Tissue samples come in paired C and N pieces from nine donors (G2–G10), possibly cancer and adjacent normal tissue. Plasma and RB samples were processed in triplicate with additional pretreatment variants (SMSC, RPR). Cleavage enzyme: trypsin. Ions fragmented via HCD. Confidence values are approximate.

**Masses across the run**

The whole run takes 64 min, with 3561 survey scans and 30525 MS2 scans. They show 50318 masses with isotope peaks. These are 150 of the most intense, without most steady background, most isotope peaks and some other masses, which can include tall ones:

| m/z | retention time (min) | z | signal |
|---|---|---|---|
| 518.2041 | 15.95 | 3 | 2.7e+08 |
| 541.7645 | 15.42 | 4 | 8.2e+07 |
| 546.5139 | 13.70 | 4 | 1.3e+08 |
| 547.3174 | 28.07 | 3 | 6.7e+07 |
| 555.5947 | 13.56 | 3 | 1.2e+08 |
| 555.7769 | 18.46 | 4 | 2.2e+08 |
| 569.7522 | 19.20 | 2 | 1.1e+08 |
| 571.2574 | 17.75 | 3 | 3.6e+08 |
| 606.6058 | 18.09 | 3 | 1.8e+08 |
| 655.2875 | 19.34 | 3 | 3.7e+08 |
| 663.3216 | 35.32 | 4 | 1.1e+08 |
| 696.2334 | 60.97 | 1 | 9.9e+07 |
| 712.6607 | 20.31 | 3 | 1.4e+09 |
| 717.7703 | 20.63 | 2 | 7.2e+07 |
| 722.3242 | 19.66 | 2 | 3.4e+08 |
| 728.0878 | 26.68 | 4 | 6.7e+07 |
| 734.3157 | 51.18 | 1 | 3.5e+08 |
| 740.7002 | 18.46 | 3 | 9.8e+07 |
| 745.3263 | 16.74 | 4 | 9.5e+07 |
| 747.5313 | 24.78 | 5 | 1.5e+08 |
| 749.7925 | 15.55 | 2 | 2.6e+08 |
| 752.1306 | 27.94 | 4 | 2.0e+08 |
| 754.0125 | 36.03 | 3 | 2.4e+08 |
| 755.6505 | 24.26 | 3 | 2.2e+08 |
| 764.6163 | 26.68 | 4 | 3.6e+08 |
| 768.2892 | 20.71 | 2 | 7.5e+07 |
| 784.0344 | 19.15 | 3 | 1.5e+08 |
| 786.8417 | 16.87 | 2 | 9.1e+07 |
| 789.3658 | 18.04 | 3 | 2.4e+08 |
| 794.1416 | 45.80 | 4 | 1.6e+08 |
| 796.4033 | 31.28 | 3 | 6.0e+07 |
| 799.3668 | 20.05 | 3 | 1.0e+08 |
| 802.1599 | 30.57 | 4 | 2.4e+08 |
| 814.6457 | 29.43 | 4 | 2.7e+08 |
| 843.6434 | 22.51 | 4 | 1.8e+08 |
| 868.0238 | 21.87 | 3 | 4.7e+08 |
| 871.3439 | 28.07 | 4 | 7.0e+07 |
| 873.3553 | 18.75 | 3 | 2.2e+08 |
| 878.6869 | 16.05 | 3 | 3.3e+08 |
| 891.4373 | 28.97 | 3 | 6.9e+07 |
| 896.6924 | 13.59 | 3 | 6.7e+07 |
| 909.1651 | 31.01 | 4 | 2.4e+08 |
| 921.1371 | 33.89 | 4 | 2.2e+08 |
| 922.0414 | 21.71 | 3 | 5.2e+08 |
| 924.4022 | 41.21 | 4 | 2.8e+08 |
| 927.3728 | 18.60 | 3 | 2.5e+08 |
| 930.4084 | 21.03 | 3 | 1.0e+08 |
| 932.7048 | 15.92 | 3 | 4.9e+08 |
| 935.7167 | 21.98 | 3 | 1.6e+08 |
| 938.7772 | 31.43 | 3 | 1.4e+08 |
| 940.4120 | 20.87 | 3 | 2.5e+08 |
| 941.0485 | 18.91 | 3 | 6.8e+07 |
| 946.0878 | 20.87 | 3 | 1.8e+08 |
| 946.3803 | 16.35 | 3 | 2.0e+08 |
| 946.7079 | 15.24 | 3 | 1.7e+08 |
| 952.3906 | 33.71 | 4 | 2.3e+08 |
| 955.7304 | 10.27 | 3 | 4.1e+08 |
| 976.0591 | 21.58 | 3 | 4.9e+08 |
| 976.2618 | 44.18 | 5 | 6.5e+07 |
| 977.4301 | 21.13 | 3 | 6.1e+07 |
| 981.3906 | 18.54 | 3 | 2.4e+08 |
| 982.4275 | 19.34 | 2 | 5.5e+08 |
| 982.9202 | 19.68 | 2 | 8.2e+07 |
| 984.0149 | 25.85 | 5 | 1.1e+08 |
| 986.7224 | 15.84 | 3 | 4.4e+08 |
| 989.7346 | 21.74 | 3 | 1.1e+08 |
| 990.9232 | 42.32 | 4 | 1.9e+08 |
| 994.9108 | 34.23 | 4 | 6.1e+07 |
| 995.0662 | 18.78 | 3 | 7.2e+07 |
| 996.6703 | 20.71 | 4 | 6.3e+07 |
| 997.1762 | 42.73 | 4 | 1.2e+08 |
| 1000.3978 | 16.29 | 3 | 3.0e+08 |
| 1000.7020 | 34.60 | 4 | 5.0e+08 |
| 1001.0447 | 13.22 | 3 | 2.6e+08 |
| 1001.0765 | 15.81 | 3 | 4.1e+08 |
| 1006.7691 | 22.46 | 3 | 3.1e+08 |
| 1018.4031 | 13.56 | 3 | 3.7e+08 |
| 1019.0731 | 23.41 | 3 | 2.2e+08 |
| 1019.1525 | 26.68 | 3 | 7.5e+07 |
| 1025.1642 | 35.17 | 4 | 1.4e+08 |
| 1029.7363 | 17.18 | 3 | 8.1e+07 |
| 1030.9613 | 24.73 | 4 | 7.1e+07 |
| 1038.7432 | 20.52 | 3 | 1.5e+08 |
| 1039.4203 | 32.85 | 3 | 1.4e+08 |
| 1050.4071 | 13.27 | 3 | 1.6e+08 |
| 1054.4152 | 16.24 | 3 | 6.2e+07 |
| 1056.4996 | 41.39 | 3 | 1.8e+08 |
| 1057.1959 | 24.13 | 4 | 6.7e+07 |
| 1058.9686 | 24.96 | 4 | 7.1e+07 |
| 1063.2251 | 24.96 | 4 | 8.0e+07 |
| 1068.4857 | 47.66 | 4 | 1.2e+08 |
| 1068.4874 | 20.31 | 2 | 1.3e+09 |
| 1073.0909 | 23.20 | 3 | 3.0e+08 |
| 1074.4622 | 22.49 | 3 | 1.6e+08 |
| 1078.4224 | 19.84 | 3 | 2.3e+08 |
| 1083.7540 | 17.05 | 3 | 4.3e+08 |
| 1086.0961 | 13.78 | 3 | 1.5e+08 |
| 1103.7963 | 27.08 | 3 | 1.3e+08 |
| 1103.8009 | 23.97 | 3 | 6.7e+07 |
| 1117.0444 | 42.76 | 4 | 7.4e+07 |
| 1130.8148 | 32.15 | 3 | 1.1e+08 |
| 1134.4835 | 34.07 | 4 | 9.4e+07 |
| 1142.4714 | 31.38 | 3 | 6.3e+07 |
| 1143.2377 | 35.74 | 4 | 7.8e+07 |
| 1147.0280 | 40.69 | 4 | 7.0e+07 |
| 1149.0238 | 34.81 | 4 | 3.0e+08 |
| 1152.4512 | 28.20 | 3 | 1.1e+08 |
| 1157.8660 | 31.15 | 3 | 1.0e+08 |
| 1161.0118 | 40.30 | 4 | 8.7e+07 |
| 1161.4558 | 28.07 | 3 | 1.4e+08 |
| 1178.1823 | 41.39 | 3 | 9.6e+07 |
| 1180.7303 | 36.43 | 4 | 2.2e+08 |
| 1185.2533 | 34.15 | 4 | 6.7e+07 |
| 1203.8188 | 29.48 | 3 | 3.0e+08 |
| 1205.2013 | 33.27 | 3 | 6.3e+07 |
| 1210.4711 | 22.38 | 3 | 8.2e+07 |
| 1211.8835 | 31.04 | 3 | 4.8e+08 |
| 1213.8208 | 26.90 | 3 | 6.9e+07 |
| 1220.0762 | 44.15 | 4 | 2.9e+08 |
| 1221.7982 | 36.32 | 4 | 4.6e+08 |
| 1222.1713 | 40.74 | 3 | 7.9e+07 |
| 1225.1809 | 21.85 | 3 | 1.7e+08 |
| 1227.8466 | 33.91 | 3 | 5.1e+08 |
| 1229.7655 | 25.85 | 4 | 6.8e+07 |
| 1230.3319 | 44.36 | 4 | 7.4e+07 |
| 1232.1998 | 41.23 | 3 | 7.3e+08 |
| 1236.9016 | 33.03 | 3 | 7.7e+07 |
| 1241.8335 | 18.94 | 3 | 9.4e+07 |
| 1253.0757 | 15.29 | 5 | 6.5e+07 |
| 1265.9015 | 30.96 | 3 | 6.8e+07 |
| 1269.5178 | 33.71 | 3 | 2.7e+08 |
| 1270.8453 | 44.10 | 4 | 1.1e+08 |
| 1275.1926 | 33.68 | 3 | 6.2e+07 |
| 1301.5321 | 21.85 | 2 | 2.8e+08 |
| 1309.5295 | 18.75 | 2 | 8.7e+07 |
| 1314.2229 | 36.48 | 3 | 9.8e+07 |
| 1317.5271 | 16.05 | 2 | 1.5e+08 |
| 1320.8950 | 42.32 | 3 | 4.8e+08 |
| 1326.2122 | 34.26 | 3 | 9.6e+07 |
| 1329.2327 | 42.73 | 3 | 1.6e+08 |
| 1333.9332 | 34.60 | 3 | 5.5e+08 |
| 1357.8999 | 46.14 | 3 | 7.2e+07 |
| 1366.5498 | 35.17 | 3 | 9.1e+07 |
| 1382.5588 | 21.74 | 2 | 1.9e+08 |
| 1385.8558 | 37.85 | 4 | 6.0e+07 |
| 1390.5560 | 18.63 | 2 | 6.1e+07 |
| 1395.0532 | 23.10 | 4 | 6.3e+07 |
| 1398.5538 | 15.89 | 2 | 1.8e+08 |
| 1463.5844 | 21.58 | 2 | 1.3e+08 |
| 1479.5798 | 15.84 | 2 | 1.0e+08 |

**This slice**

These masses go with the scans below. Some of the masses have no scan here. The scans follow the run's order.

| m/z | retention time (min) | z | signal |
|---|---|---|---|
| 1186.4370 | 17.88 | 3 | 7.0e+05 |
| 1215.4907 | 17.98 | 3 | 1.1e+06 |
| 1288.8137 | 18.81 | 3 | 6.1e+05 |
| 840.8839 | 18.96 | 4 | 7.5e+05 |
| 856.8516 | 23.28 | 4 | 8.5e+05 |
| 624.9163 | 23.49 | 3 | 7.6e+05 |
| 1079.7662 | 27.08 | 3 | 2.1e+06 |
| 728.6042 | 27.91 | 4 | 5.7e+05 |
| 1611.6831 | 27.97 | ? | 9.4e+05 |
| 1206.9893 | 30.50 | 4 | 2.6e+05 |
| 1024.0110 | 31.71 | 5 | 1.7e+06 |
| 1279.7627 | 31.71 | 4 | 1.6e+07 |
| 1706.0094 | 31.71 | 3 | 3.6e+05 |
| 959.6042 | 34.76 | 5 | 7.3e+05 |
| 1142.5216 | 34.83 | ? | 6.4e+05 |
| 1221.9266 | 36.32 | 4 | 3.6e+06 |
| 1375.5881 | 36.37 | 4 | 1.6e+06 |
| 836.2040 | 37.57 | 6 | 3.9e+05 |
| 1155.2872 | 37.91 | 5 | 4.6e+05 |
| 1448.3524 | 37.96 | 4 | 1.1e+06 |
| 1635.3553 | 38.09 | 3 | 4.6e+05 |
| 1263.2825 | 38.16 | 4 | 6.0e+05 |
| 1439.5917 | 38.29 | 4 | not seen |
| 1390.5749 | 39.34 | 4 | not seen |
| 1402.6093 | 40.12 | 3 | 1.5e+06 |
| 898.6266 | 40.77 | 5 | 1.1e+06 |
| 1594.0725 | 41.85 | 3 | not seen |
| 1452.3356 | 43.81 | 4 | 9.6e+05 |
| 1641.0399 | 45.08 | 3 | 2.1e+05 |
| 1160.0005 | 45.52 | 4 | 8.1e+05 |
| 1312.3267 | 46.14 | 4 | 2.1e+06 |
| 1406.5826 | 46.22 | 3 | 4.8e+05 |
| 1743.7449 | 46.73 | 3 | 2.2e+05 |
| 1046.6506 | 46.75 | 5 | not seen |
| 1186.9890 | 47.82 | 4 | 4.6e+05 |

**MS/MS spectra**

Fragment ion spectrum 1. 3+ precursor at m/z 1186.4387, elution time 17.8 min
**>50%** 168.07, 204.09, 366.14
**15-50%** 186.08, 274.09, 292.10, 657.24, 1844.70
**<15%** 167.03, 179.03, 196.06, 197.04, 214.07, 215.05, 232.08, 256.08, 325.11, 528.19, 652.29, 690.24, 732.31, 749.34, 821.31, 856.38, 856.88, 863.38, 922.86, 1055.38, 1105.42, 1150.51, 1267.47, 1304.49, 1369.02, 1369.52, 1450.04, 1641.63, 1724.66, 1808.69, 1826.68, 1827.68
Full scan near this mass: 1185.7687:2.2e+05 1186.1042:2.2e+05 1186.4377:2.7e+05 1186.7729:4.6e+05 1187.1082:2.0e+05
Proposed peptides:
1. N[+1913.6770]C[+57.0215]C[+57.0215]NTENPPGC[+57.0215]YR isolated at M+2 - probable, 90%
Peak labels:
168.07: HexNAc-2H2O oxonium
186.08: HexNAc-H2O oxonium
204.09: HexNAc oxonium
274.09: NeuAc-H2O oxonium
292.10: NeuAc oxonium
366.14: HexHexNAc oxonium
528.19: Hex2HexNAc oxonium
652.29: y5
657.24: HexHexNAcNeuAc oxonium
732.31: y6-NH3
749.34: y6
821.31: Y0++
863.38: y7
922.86: Y1++
1105.42: Y3++
1267.47: Y5++
1641.63: Y0
1844.70: Y1

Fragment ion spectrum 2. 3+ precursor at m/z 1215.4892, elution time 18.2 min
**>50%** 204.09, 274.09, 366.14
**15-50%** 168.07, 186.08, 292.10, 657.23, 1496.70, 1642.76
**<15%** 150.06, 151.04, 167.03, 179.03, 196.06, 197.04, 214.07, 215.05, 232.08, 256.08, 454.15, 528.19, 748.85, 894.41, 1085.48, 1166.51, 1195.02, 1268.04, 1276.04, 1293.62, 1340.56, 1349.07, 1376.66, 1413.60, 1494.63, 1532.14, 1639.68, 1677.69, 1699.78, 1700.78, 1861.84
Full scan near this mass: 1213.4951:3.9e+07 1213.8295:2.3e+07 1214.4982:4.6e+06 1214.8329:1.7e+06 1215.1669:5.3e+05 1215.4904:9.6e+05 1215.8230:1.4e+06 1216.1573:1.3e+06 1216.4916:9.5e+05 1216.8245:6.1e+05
Proposed peptides: unassigned

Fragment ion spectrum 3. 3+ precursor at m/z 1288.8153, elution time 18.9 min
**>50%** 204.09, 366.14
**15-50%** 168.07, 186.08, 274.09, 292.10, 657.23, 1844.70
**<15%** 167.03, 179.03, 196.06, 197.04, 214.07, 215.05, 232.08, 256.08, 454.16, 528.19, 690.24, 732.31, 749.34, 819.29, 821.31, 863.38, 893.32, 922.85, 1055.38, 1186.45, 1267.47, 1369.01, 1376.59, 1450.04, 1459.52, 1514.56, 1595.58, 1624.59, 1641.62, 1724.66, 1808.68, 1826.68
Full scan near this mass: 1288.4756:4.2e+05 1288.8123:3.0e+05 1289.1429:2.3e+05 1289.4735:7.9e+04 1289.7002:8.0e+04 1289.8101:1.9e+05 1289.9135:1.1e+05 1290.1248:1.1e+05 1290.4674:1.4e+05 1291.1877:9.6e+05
Proposed peptides: none found

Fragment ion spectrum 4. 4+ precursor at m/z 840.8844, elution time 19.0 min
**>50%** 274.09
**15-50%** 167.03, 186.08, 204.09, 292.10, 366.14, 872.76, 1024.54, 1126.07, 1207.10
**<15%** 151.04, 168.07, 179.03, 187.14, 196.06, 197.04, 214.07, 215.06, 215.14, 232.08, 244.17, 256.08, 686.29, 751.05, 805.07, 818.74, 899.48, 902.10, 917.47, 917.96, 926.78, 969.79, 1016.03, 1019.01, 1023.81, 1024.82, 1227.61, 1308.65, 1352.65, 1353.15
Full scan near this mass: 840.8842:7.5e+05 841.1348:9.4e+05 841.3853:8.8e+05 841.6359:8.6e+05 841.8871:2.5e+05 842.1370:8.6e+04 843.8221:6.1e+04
Proposed peptides: no reliable match

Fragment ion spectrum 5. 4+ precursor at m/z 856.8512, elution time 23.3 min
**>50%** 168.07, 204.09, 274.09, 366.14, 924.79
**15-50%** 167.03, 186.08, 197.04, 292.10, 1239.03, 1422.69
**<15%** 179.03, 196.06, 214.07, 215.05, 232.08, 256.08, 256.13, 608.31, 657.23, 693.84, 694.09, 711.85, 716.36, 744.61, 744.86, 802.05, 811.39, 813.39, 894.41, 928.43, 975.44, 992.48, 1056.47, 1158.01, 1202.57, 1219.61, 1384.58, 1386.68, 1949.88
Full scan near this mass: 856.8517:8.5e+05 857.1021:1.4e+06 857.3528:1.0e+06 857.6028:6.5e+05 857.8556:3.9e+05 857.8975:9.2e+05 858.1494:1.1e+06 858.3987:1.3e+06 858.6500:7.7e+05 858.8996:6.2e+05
Proposed peptides:
1. EVFVHPN[+2204.7724]YSK - probable, 90%
Peak labels:
168.07: HexNAc-2H2O oxonium
186.08: HexNAc-H2O oxonium
204.09: HexNAc oxonium
256.13: y4++
274.09: NeuAc-H2O oxonium
292.10: NeuAc oxonium
366.14: HexHexNAc oxonium
608.31: y5
657.23: HexHexNAcNeuAc oxonium
711.85: Y1++
813.39: Y2++
894.41: Y3++
975.44: Y4++
1056.47: b9-NH3
1219.61: Y0
1422.69: Y1
1949.88: Y4

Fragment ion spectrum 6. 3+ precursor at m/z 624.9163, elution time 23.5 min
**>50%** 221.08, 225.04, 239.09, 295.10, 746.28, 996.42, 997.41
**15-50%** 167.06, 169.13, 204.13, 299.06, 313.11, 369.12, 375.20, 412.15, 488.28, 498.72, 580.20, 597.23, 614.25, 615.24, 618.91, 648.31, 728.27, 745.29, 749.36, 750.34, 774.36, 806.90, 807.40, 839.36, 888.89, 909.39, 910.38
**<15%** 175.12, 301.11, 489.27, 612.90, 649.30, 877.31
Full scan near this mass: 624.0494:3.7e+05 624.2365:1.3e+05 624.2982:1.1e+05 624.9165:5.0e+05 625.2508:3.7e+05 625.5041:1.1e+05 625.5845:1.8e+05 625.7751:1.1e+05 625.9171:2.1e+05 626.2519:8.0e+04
Proposed peptides:
1. QGEN[+0.9840]GQMMSC[+57.0215]TC[+57.0215]LGNGK - probable, 95%
Peak labels:
204.13: y2
301.11: int(N[+0.9840]GQ)
375.20: y4
412.15: b4-H2O
488.28: y5
498.72: y9++
597.23: b6-H2O
615.24: b6
618.91: prec-H2O+++
648.31: y6
728.27: b7-H2O
746.28: b7
749.36: y7
877.31: b8
909.39: y8
996.42: y9

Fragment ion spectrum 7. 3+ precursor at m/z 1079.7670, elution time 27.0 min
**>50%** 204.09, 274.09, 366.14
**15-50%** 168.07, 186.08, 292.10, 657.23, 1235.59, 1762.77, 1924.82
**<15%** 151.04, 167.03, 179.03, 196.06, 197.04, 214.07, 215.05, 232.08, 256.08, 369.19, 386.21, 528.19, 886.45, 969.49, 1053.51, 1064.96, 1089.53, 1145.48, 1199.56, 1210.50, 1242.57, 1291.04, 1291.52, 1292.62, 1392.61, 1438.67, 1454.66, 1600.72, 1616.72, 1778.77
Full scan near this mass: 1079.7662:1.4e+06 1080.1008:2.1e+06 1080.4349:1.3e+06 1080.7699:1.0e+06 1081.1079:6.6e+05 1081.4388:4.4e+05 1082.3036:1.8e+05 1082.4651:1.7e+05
Proposed peptides: no confident match

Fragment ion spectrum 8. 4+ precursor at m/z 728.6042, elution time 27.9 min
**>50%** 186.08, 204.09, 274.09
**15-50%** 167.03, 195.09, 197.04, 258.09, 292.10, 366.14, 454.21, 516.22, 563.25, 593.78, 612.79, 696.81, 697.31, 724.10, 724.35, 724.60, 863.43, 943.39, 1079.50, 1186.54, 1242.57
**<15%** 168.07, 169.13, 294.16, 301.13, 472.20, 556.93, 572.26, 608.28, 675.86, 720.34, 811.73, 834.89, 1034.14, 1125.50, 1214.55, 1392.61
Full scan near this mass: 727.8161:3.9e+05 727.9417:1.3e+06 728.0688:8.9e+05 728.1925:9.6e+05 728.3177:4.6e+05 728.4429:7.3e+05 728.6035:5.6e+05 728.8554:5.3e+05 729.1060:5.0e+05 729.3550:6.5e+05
Proposed peptides:
1. GHVLFRPTVSQQQSC[+57.0215]PTC[+57.0215]STSLLNGH - possible, 60%
Peak labels:
195.09: b2
294.16: b3
593.78: y11++
675.86: b12++
724.10: prec-H2O++++
724.35: b19+++
863.43: b15++
1186.54: y11

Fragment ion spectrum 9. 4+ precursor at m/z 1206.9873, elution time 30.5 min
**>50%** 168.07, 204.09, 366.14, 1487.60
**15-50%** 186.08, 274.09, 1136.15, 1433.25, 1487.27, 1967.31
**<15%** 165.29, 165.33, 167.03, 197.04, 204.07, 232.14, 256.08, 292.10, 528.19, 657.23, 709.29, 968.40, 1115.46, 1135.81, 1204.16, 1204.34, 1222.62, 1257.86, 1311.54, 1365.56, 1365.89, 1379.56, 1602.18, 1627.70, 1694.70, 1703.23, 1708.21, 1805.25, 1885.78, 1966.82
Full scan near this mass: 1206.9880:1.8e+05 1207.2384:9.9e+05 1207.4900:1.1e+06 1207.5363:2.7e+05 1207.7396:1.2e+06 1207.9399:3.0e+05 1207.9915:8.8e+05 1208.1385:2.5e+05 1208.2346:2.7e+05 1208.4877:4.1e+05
Proposed peptides: none found

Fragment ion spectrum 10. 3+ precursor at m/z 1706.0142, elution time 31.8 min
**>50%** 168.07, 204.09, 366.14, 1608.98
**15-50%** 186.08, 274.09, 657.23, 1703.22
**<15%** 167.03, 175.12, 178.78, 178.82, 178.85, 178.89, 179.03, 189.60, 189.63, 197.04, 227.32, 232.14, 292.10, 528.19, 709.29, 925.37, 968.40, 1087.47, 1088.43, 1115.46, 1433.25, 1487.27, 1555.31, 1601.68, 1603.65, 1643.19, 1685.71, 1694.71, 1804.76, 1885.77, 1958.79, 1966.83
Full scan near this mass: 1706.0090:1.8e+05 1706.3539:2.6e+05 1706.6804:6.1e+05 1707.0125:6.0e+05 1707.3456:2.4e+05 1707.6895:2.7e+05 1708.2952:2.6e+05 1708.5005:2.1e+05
Proposed peptides:
1. GGNSNGALC[+57.0215]HFPFLYNNHN[+1913.6770]YTDC[+57.0215]TSEGR - probable, 90%
Peak labels:
168.07: HexNAc-2H2O oxonium
175.12: y1
186.08: HexNAc-H2O oxonium
204.09: HexNAc oxonium
232.14: y2
274.09: NeuAc-H2O oxonium
292.10: NeuAc oxonium
366.14: HexHexNAc oxonium
528.19: Hex2HexNAc oxonium
657.23: HexHexNAcNeuAc oxonium
709.29: y6
925.37: y8
968.40: b10
1087.47: a11
1088.43: y9
1115.46: b11
1601.68: Y0++
1703.22: Y1++
1804.76: Y2++
1885.77: Y3++
1966.83: Y4++

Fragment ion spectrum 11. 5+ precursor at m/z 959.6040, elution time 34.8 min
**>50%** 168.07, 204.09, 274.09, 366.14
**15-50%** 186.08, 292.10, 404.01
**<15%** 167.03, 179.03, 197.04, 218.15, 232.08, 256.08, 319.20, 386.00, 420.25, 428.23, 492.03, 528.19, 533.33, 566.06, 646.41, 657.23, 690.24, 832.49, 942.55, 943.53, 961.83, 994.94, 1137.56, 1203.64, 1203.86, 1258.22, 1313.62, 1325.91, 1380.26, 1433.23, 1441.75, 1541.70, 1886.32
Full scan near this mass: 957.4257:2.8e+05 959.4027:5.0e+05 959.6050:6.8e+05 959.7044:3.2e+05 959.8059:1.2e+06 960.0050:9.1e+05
Proposed peptides: not identified

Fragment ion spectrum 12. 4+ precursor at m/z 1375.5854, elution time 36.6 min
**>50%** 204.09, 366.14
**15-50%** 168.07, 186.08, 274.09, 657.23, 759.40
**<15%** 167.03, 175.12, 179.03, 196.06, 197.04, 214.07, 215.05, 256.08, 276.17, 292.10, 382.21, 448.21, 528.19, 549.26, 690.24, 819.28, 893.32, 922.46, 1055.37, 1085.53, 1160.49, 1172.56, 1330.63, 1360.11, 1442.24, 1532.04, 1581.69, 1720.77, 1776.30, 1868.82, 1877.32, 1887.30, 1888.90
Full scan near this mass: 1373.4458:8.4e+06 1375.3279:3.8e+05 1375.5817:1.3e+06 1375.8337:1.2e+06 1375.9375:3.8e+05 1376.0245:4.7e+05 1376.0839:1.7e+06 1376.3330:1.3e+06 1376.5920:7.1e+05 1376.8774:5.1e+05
Proposed peptides: none found

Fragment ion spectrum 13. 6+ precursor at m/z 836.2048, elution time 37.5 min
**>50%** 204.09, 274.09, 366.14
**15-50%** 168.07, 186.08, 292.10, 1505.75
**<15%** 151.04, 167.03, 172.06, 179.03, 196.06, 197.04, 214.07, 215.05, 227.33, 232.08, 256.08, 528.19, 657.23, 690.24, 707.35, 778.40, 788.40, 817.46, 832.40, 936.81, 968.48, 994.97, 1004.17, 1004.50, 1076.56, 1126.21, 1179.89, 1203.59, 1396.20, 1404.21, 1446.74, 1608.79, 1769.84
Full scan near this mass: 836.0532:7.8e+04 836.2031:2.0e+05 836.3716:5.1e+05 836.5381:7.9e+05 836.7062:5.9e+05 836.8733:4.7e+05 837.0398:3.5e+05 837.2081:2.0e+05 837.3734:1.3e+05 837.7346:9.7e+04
Proposed peptides: not identified

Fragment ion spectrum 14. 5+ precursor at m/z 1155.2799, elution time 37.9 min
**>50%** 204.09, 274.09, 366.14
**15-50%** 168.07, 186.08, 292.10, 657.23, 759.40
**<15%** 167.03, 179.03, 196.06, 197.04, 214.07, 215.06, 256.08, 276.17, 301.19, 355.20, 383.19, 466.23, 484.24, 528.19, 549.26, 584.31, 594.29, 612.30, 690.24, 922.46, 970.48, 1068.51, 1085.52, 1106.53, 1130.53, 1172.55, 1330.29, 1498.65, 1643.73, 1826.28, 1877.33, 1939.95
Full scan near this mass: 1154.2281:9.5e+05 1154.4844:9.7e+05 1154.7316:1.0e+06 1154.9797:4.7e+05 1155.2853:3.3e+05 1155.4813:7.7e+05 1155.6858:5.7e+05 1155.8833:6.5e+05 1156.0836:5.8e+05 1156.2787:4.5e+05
Proposed peptides: unassigned

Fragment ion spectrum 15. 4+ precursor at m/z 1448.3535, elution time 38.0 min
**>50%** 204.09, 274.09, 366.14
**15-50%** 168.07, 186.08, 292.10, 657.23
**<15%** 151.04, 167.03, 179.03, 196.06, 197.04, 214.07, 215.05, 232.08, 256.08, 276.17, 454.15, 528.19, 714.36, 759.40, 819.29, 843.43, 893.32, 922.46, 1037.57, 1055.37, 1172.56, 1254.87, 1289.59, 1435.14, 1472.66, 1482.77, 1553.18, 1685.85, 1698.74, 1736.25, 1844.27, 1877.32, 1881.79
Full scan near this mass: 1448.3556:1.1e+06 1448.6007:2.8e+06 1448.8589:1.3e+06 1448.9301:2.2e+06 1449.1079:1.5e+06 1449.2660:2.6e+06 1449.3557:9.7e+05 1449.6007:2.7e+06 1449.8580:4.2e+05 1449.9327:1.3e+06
Proposed peptides: unidentified

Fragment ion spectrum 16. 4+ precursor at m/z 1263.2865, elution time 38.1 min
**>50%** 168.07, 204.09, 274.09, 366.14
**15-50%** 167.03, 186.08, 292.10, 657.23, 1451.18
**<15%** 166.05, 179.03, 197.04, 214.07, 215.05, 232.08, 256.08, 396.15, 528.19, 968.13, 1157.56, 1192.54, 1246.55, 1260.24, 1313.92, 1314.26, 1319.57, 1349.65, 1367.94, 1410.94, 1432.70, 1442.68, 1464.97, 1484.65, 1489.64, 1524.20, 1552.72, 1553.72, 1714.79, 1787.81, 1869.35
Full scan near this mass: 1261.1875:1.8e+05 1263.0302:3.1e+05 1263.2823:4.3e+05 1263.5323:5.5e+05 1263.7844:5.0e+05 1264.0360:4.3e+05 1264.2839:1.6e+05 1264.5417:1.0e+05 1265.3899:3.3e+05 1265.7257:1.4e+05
Proposed peptides: no confident match

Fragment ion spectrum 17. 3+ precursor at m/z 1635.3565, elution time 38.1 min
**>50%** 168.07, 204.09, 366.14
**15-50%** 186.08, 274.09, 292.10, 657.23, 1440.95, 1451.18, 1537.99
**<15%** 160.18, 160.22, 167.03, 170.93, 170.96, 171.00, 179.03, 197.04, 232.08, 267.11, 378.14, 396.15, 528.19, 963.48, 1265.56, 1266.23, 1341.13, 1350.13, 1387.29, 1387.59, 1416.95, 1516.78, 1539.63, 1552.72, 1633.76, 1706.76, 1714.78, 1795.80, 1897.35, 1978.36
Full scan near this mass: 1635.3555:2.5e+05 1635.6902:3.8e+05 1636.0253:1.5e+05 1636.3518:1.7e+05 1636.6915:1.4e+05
Proposed peptides: no peptide assigned

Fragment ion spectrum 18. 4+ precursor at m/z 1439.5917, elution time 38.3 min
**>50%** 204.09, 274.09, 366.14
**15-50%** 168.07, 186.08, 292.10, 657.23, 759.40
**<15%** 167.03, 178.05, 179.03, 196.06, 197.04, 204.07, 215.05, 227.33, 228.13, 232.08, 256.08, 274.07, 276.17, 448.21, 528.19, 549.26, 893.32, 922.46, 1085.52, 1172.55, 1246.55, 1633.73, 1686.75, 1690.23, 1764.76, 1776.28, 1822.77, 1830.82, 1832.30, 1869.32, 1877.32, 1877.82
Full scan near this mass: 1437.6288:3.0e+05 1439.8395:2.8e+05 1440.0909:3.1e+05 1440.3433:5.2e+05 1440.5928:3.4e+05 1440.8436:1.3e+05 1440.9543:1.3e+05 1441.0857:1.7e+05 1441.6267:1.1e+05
Proposed peptides: unassigned

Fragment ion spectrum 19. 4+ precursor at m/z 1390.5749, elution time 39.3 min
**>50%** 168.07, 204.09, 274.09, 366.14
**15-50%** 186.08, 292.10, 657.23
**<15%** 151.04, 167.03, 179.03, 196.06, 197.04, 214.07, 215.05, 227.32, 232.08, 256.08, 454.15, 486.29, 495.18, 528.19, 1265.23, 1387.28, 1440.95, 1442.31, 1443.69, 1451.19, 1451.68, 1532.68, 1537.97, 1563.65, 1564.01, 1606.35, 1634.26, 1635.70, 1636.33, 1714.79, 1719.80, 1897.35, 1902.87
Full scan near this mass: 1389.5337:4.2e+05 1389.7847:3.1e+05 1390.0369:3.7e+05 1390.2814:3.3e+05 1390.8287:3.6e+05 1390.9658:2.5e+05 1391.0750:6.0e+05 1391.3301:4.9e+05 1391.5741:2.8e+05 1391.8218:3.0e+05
Proposed peptides: unassigned

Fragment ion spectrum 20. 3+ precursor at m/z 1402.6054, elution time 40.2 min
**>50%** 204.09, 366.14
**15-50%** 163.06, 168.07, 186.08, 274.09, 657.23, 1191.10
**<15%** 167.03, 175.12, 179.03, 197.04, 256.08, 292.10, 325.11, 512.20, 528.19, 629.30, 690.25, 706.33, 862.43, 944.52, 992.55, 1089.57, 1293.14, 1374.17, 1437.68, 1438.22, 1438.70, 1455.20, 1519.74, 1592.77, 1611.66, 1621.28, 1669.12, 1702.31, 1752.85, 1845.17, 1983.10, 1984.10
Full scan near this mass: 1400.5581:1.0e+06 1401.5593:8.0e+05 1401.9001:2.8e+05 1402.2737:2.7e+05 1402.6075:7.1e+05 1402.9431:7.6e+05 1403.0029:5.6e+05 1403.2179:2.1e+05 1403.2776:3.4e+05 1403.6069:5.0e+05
Proposed peptides: unknown

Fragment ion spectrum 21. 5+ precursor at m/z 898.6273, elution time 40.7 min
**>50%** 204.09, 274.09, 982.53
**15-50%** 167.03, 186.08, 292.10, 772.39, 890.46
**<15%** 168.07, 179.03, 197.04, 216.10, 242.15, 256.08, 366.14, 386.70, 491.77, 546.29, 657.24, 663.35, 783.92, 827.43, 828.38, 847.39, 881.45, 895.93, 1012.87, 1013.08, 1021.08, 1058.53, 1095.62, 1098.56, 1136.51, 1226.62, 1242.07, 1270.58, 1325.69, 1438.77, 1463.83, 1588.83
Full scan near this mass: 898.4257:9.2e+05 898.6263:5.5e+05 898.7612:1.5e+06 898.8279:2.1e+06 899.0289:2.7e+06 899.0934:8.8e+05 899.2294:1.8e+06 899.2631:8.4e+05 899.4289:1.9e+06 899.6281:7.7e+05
Proposed peptides: no peptide assigned

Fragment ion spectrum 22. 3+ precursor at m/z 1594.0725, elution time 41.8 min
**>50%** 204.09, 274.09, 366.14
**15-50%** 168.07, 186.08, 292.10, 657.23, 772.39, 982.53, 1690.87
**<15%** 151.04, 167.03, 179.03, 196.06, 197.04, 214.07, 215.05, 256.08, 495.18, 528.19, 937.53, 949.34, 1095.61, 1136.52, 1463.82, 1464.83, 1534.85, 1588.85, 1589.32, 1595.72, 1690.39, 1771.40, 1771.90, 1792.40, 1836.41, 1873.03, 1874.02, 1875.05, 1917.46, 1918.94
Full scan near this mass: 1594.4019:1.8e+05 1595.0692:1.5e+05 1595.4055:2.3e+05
Proposed peptides: not identified

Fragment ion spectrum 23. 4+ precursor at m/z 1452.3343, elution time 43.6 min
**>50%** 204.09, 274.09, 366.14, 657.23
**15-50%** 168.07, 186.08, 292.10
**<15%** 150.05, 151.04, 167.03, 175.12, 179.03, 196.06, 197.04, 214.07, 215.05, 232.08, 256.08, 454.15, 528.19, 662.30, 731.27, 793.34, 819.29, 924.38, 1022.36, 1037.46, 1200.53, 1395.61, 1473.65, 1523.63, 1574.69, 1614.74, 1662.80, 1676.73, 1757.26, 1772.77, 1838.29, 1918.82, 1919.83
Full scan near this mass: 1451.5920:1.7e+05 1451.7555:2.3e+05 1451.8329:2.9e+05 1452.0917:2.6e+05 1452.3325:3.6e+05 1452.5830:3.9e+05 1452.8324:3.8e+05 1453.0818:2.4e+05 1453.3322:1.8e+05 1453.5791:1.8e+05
Proposed peptides:
1. DHEN[+2861.0001]GTGTNTYAALNSVYLMMNNQMR - probable, 90%
Peak labels:
168.07: HexNAc-2H2O oxonium
175.12: y1
186.08: HexNAc-H2O oxonium
204.09: HexNAc oxonium
274.09: NeuAc-H2O oxonium
292.10: NeuAc oxonium
366.14: HexHexNAc oxonium
528.19: Hex2HexNAc oxonium
657.23: HexHexNAcNeuAc oxonium
662.30: y5
793.34: y6
924.38: y7
1037.46: y8
1200.53: y9
1574.69: Y1++
1757.26: Y3++
1838.29: Y4++

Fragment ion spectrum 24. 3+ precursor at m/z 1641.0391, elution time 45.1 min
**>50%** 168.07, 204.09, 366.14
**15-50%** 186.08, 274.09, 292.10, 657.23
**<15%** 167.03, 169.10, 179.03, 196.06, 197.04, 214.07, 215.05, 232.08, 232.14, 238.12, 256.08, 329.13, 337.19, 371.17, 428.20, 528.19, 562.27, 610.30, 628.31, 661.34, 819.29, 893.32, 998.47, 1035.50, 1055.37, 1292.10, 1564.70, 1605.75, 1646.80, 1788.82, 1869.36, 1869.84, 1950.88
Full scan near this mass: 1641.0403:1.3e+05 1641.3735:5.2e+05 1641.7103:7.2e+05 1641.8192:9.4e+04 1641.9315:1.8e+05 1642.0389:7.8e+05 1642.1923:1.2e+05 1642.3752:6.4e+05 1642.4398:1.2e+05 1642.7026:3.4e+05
Proposed peptides:
1. SIPAC[+57.0215]VPWSPYLFQPN[+1913.6770]DTC[+57.0215]IVSGWGR - probable, 90%
Peak labels:
168.07: HexNAc-2H2O oxonium
169.10: int(PA)
186.08: HexNAc-H2O oxonium
204.09: HexNAc oxonium
232.14: y2
274.09: NeuAc-H2O oxonium
292.10: NeuAc oxonium
329.13: int(PAC[+57.0215])
366.14: HexHexNAc oxonium
371.17: int(PWS)
428.20: int(PAC[+57.0215]V)
528.19: Hex2HexNAc oxonium
562.27: y5
610.30: b6-H2O
628.31: b6
657.23: HexHexNAcNeuAc oxonium
661.34: y6
998.47: b9
1035.50: y9
1605.75: Y1++
1646.80: b14
1869.36: Y4++
1869.84: Y4++ isotope

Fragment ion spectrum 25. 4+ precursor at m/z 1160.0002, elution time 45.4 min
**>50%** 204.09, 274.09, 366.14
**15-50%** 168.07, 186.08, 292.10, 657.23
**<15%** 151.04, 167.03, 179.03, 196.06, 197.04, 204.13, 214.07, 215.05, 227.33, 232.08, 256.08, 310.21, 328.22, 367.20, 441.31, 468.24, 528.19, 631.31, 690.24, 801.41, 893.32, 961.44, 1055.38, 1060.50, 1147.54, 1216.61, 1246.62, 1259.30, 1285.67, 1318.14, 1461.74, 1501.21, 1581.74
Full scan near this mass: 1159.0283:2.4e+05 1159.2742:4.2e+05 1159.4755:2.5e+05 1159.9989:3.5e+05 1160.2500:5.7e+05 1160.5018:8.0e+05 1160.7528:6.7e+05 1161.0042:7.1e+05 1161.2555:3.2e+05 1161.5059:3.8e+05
Proposed peptides: not identified

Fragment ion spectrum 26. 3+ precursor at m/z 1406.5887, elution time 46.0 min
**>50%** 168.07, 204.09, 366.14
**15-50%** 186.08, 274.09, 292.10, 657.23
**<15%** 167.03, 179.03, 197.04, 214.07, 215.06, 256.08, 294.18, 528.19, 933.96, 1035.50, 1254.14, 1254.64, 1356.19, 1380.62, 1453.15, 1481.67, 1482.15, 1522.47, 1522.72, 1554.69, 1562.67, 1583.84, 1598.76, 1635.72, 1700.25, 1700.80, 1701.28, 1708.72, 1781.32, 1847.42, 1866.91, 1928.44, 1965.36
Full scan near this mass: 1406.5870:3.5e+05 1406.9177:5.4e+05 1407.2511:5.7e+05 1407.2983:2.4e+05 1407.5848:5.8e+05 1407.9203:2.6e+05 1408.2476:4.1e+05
Proposed peptides: no confident match

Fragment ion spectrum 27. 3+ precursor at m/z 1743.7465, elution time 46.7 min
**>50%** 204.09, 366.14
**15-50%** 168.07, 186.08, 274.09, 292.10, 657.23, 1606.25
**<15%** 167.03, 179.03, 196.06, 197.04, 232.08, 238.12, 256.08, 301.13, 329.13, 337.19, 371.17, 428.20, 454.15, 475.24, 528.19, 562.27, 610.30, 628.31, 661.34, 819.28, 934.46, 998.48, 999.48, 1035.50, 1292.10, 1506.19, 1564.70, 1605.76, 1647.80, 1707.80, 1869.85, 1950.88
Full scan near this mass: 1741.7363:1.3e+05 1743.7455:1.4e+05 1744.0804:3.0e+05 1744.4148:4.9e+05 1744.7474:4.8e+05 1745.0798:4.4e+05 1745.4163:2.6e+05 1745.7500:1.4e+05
Proposed peptides: unassigned

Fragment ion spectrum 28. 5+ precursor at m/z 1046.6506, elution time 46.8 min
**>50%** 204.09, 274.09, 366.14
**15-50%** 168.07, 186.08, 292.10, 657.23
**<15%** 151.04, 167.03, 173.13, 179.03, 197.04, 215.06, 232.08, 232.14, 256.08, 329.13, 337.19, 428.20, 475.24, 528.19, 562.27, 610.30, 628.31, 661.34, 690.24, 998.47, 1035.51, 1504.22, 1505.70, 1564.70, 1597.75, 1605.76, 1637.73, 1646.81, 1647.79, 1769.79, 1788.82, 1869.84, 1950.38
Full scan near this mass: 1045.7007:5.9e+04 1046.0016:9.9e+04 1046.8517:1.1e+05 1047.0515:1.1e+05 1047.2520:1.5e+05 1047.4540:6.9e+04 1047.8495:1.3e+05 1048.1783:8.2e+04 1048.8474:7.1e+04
Proposed peptides:
1. SIPAC[+57.0215]VPWSPYLFQPNDTC[+57.0215]IVSGWGR carrying about 2222 Da of N-glycan of unsettled composition - probable, 90%
Peak labels:
168.07: HexNAc-2H2O oxonium
173.13: a2
186.08: HexNAc-H2O oxonium
204.09: HexNAc oxonium
232.14: y2
274.09: NeuAc-H2O oxonium
292.10: NeuAc oxonium
329.13: int(PAC[+57.0215])
366.14: HexHexNAc oxonium
428.20: int(PAC[+57.0215]V)
475.24: y4
528.19: Hex2HexNAc oxonium
562.27: y5
610.30: b6-H2O
628.31: b6
657.23: HexHexNAcNeuAc oxonium
661.34: y6
998.47: b9
1035.51: y9
1504.22: Y0++
1605.76: Y1++
1646.81: b14
1950.38: Y5++

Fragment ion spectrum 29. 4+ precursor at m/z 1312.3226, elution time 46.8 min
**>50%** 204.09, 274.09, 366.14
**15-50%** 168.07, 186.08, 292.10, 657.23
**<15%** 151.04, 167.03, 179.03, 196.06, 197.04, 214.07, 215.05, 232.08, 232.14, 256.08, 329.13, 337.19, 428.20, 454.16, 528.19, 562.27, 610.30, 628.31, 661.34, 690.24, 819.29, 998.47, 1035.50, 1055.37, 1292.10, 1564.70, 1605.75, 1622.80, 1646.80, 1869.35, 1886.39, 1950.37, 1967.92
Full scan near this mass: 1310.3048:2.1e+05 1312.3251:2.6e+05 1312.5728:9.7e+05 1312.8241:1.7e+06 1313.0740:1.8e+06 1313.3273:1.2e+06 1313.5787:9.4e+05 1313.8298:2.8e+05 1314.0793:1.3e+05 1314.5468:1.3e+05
Proposed peptides:
1. SIPAC[+57.0215]VPWSPYLFQPNDTC[+57.0215]IVSGWGR, glycosylated (about 2239 Da of glycan, composition uncertain) - probable, 90%
Peak labels:
168.07: HexNAc-2H2O oxonium
186.08: HexNAc-H2O oxonium
204.09: HexNAc oxonium
232.14: y2
329.13: int(PAC[+57.0215])
366.14: HexHexNAc oxonium
428.20: int(PAC[+57.0215]V)
528.19: Hex2HexNAc oxonium
562.27: y5
610.30: b6-H2O
628.31: b6
661.34: y6
998.47: b9
1035.50: y9
1605.75: Y1++
1646.80: b14
1869.35: Y4++
1950.37: Y5++

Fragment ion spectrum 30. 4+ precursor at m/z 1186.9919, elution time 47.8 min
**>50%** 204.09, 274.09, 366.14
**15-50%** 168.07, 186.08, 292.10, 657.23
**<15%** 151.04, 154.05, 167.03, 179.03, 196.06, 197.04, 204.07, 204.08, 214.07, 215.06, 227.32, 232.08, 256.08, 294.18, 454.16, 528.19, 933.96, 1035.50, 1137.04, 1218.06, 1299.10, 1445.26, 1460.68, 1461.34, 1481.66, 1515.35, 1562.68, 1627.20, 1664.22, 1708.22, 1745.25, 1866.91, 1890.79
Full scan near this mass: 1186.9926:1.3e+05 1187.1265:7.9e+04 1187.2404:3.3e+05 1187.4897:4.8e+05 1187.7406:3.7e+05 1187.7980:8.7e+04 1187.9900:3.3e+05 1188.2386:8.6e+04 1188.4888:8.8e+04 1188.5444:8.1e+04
Proposed peptides: unidentified

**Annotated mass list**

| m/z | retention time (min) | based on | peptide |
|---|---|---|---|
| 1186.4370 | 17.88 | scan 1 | N[+1913.6770]C[+57.0215]C[+57.0215]NTENPPGC[+57.0215]YR isolated at M+2 |
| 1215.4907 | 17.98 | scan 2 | unknown |
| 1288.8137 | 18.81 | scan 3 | unknown |
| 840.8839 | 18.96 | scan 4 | unknown |
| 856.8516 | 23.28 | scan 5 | EVFVHPN[+2204.7724]YSK |
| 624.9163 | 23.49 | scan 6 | QGEN[+0.9840]GQMMSC[+57.0215]TC[+57.0215]LGNGK |
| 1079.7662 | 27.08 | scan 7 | unknown |
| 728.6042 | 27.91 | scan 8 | GHVLFRPTVSQQQSC[+57.0215]PTC[+57.0215]STSLLNGH (uncertain) |
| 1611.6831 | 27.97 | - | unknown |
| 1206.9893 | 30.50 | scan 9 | unknown |
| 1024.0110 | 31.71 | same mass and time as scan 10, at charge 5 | GGNSNGALC[+57.0215]HFPFLYNNHN[+1913.6770]YTDC[+57.0215]TSEGR |
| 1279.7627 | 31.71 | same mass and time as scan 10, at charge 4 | GGNSNGALC[+57.0215]HFPFLYNNHN[+1913.6770]YTDC[+57.0215]TSEGR |
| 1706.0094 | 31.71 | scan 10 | GGNSNGALC[+57.0215]HFPFLYNNHN[+1913.6770]YTDC[+57.0215]TSEGR |
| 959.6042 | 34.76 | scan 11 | unknown |
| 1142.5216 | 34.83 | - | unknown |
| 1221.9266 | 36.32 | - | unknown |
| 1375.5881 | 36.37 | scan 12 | unknown |
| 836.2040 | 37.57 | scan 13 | unknown |
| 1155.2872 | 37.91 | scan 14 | unknown |
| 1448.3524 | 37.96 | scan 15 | unknown |
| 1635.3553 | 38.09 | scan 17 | unknown |
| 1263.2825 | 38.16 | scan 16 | unknown |
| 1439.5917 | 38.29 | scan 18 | unknown |
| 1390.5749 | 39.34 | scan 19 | unknown |
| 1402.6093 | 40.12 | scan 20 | unknown |
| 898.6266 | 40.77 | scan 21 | unknown |
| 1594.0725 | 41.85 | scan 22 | unknown |
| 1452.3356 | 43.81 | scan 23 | DHEN[+2861.0001]GTGTNTYAALNSVYLMMNNQMR |
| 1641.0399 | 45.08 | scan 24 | SIPAC[+57.0215]VPWSPYLFQPN[+1913.6770]DTC[+57.0215]IVSGWGR |
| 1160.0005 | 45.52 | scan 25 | unknown |
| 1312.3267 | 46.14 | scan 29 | SIPAC[+57.0215]VPWSPYLFQPNDTC[+57.0215]IVSGWGR, glycosylated (about 2239 Da of glycan, composition uncertain) |
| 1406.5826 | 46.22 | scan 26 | unknown |
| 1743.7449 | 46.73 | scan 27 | unknown |
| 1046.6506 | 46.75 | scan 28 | SIPAC[+57.0215]VPWSPYLFQPNDTC[+57.0215]IVSGWGR plus an N-glycan near 2222 Da; its composition is open |
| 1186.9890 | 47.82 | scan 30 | unknown |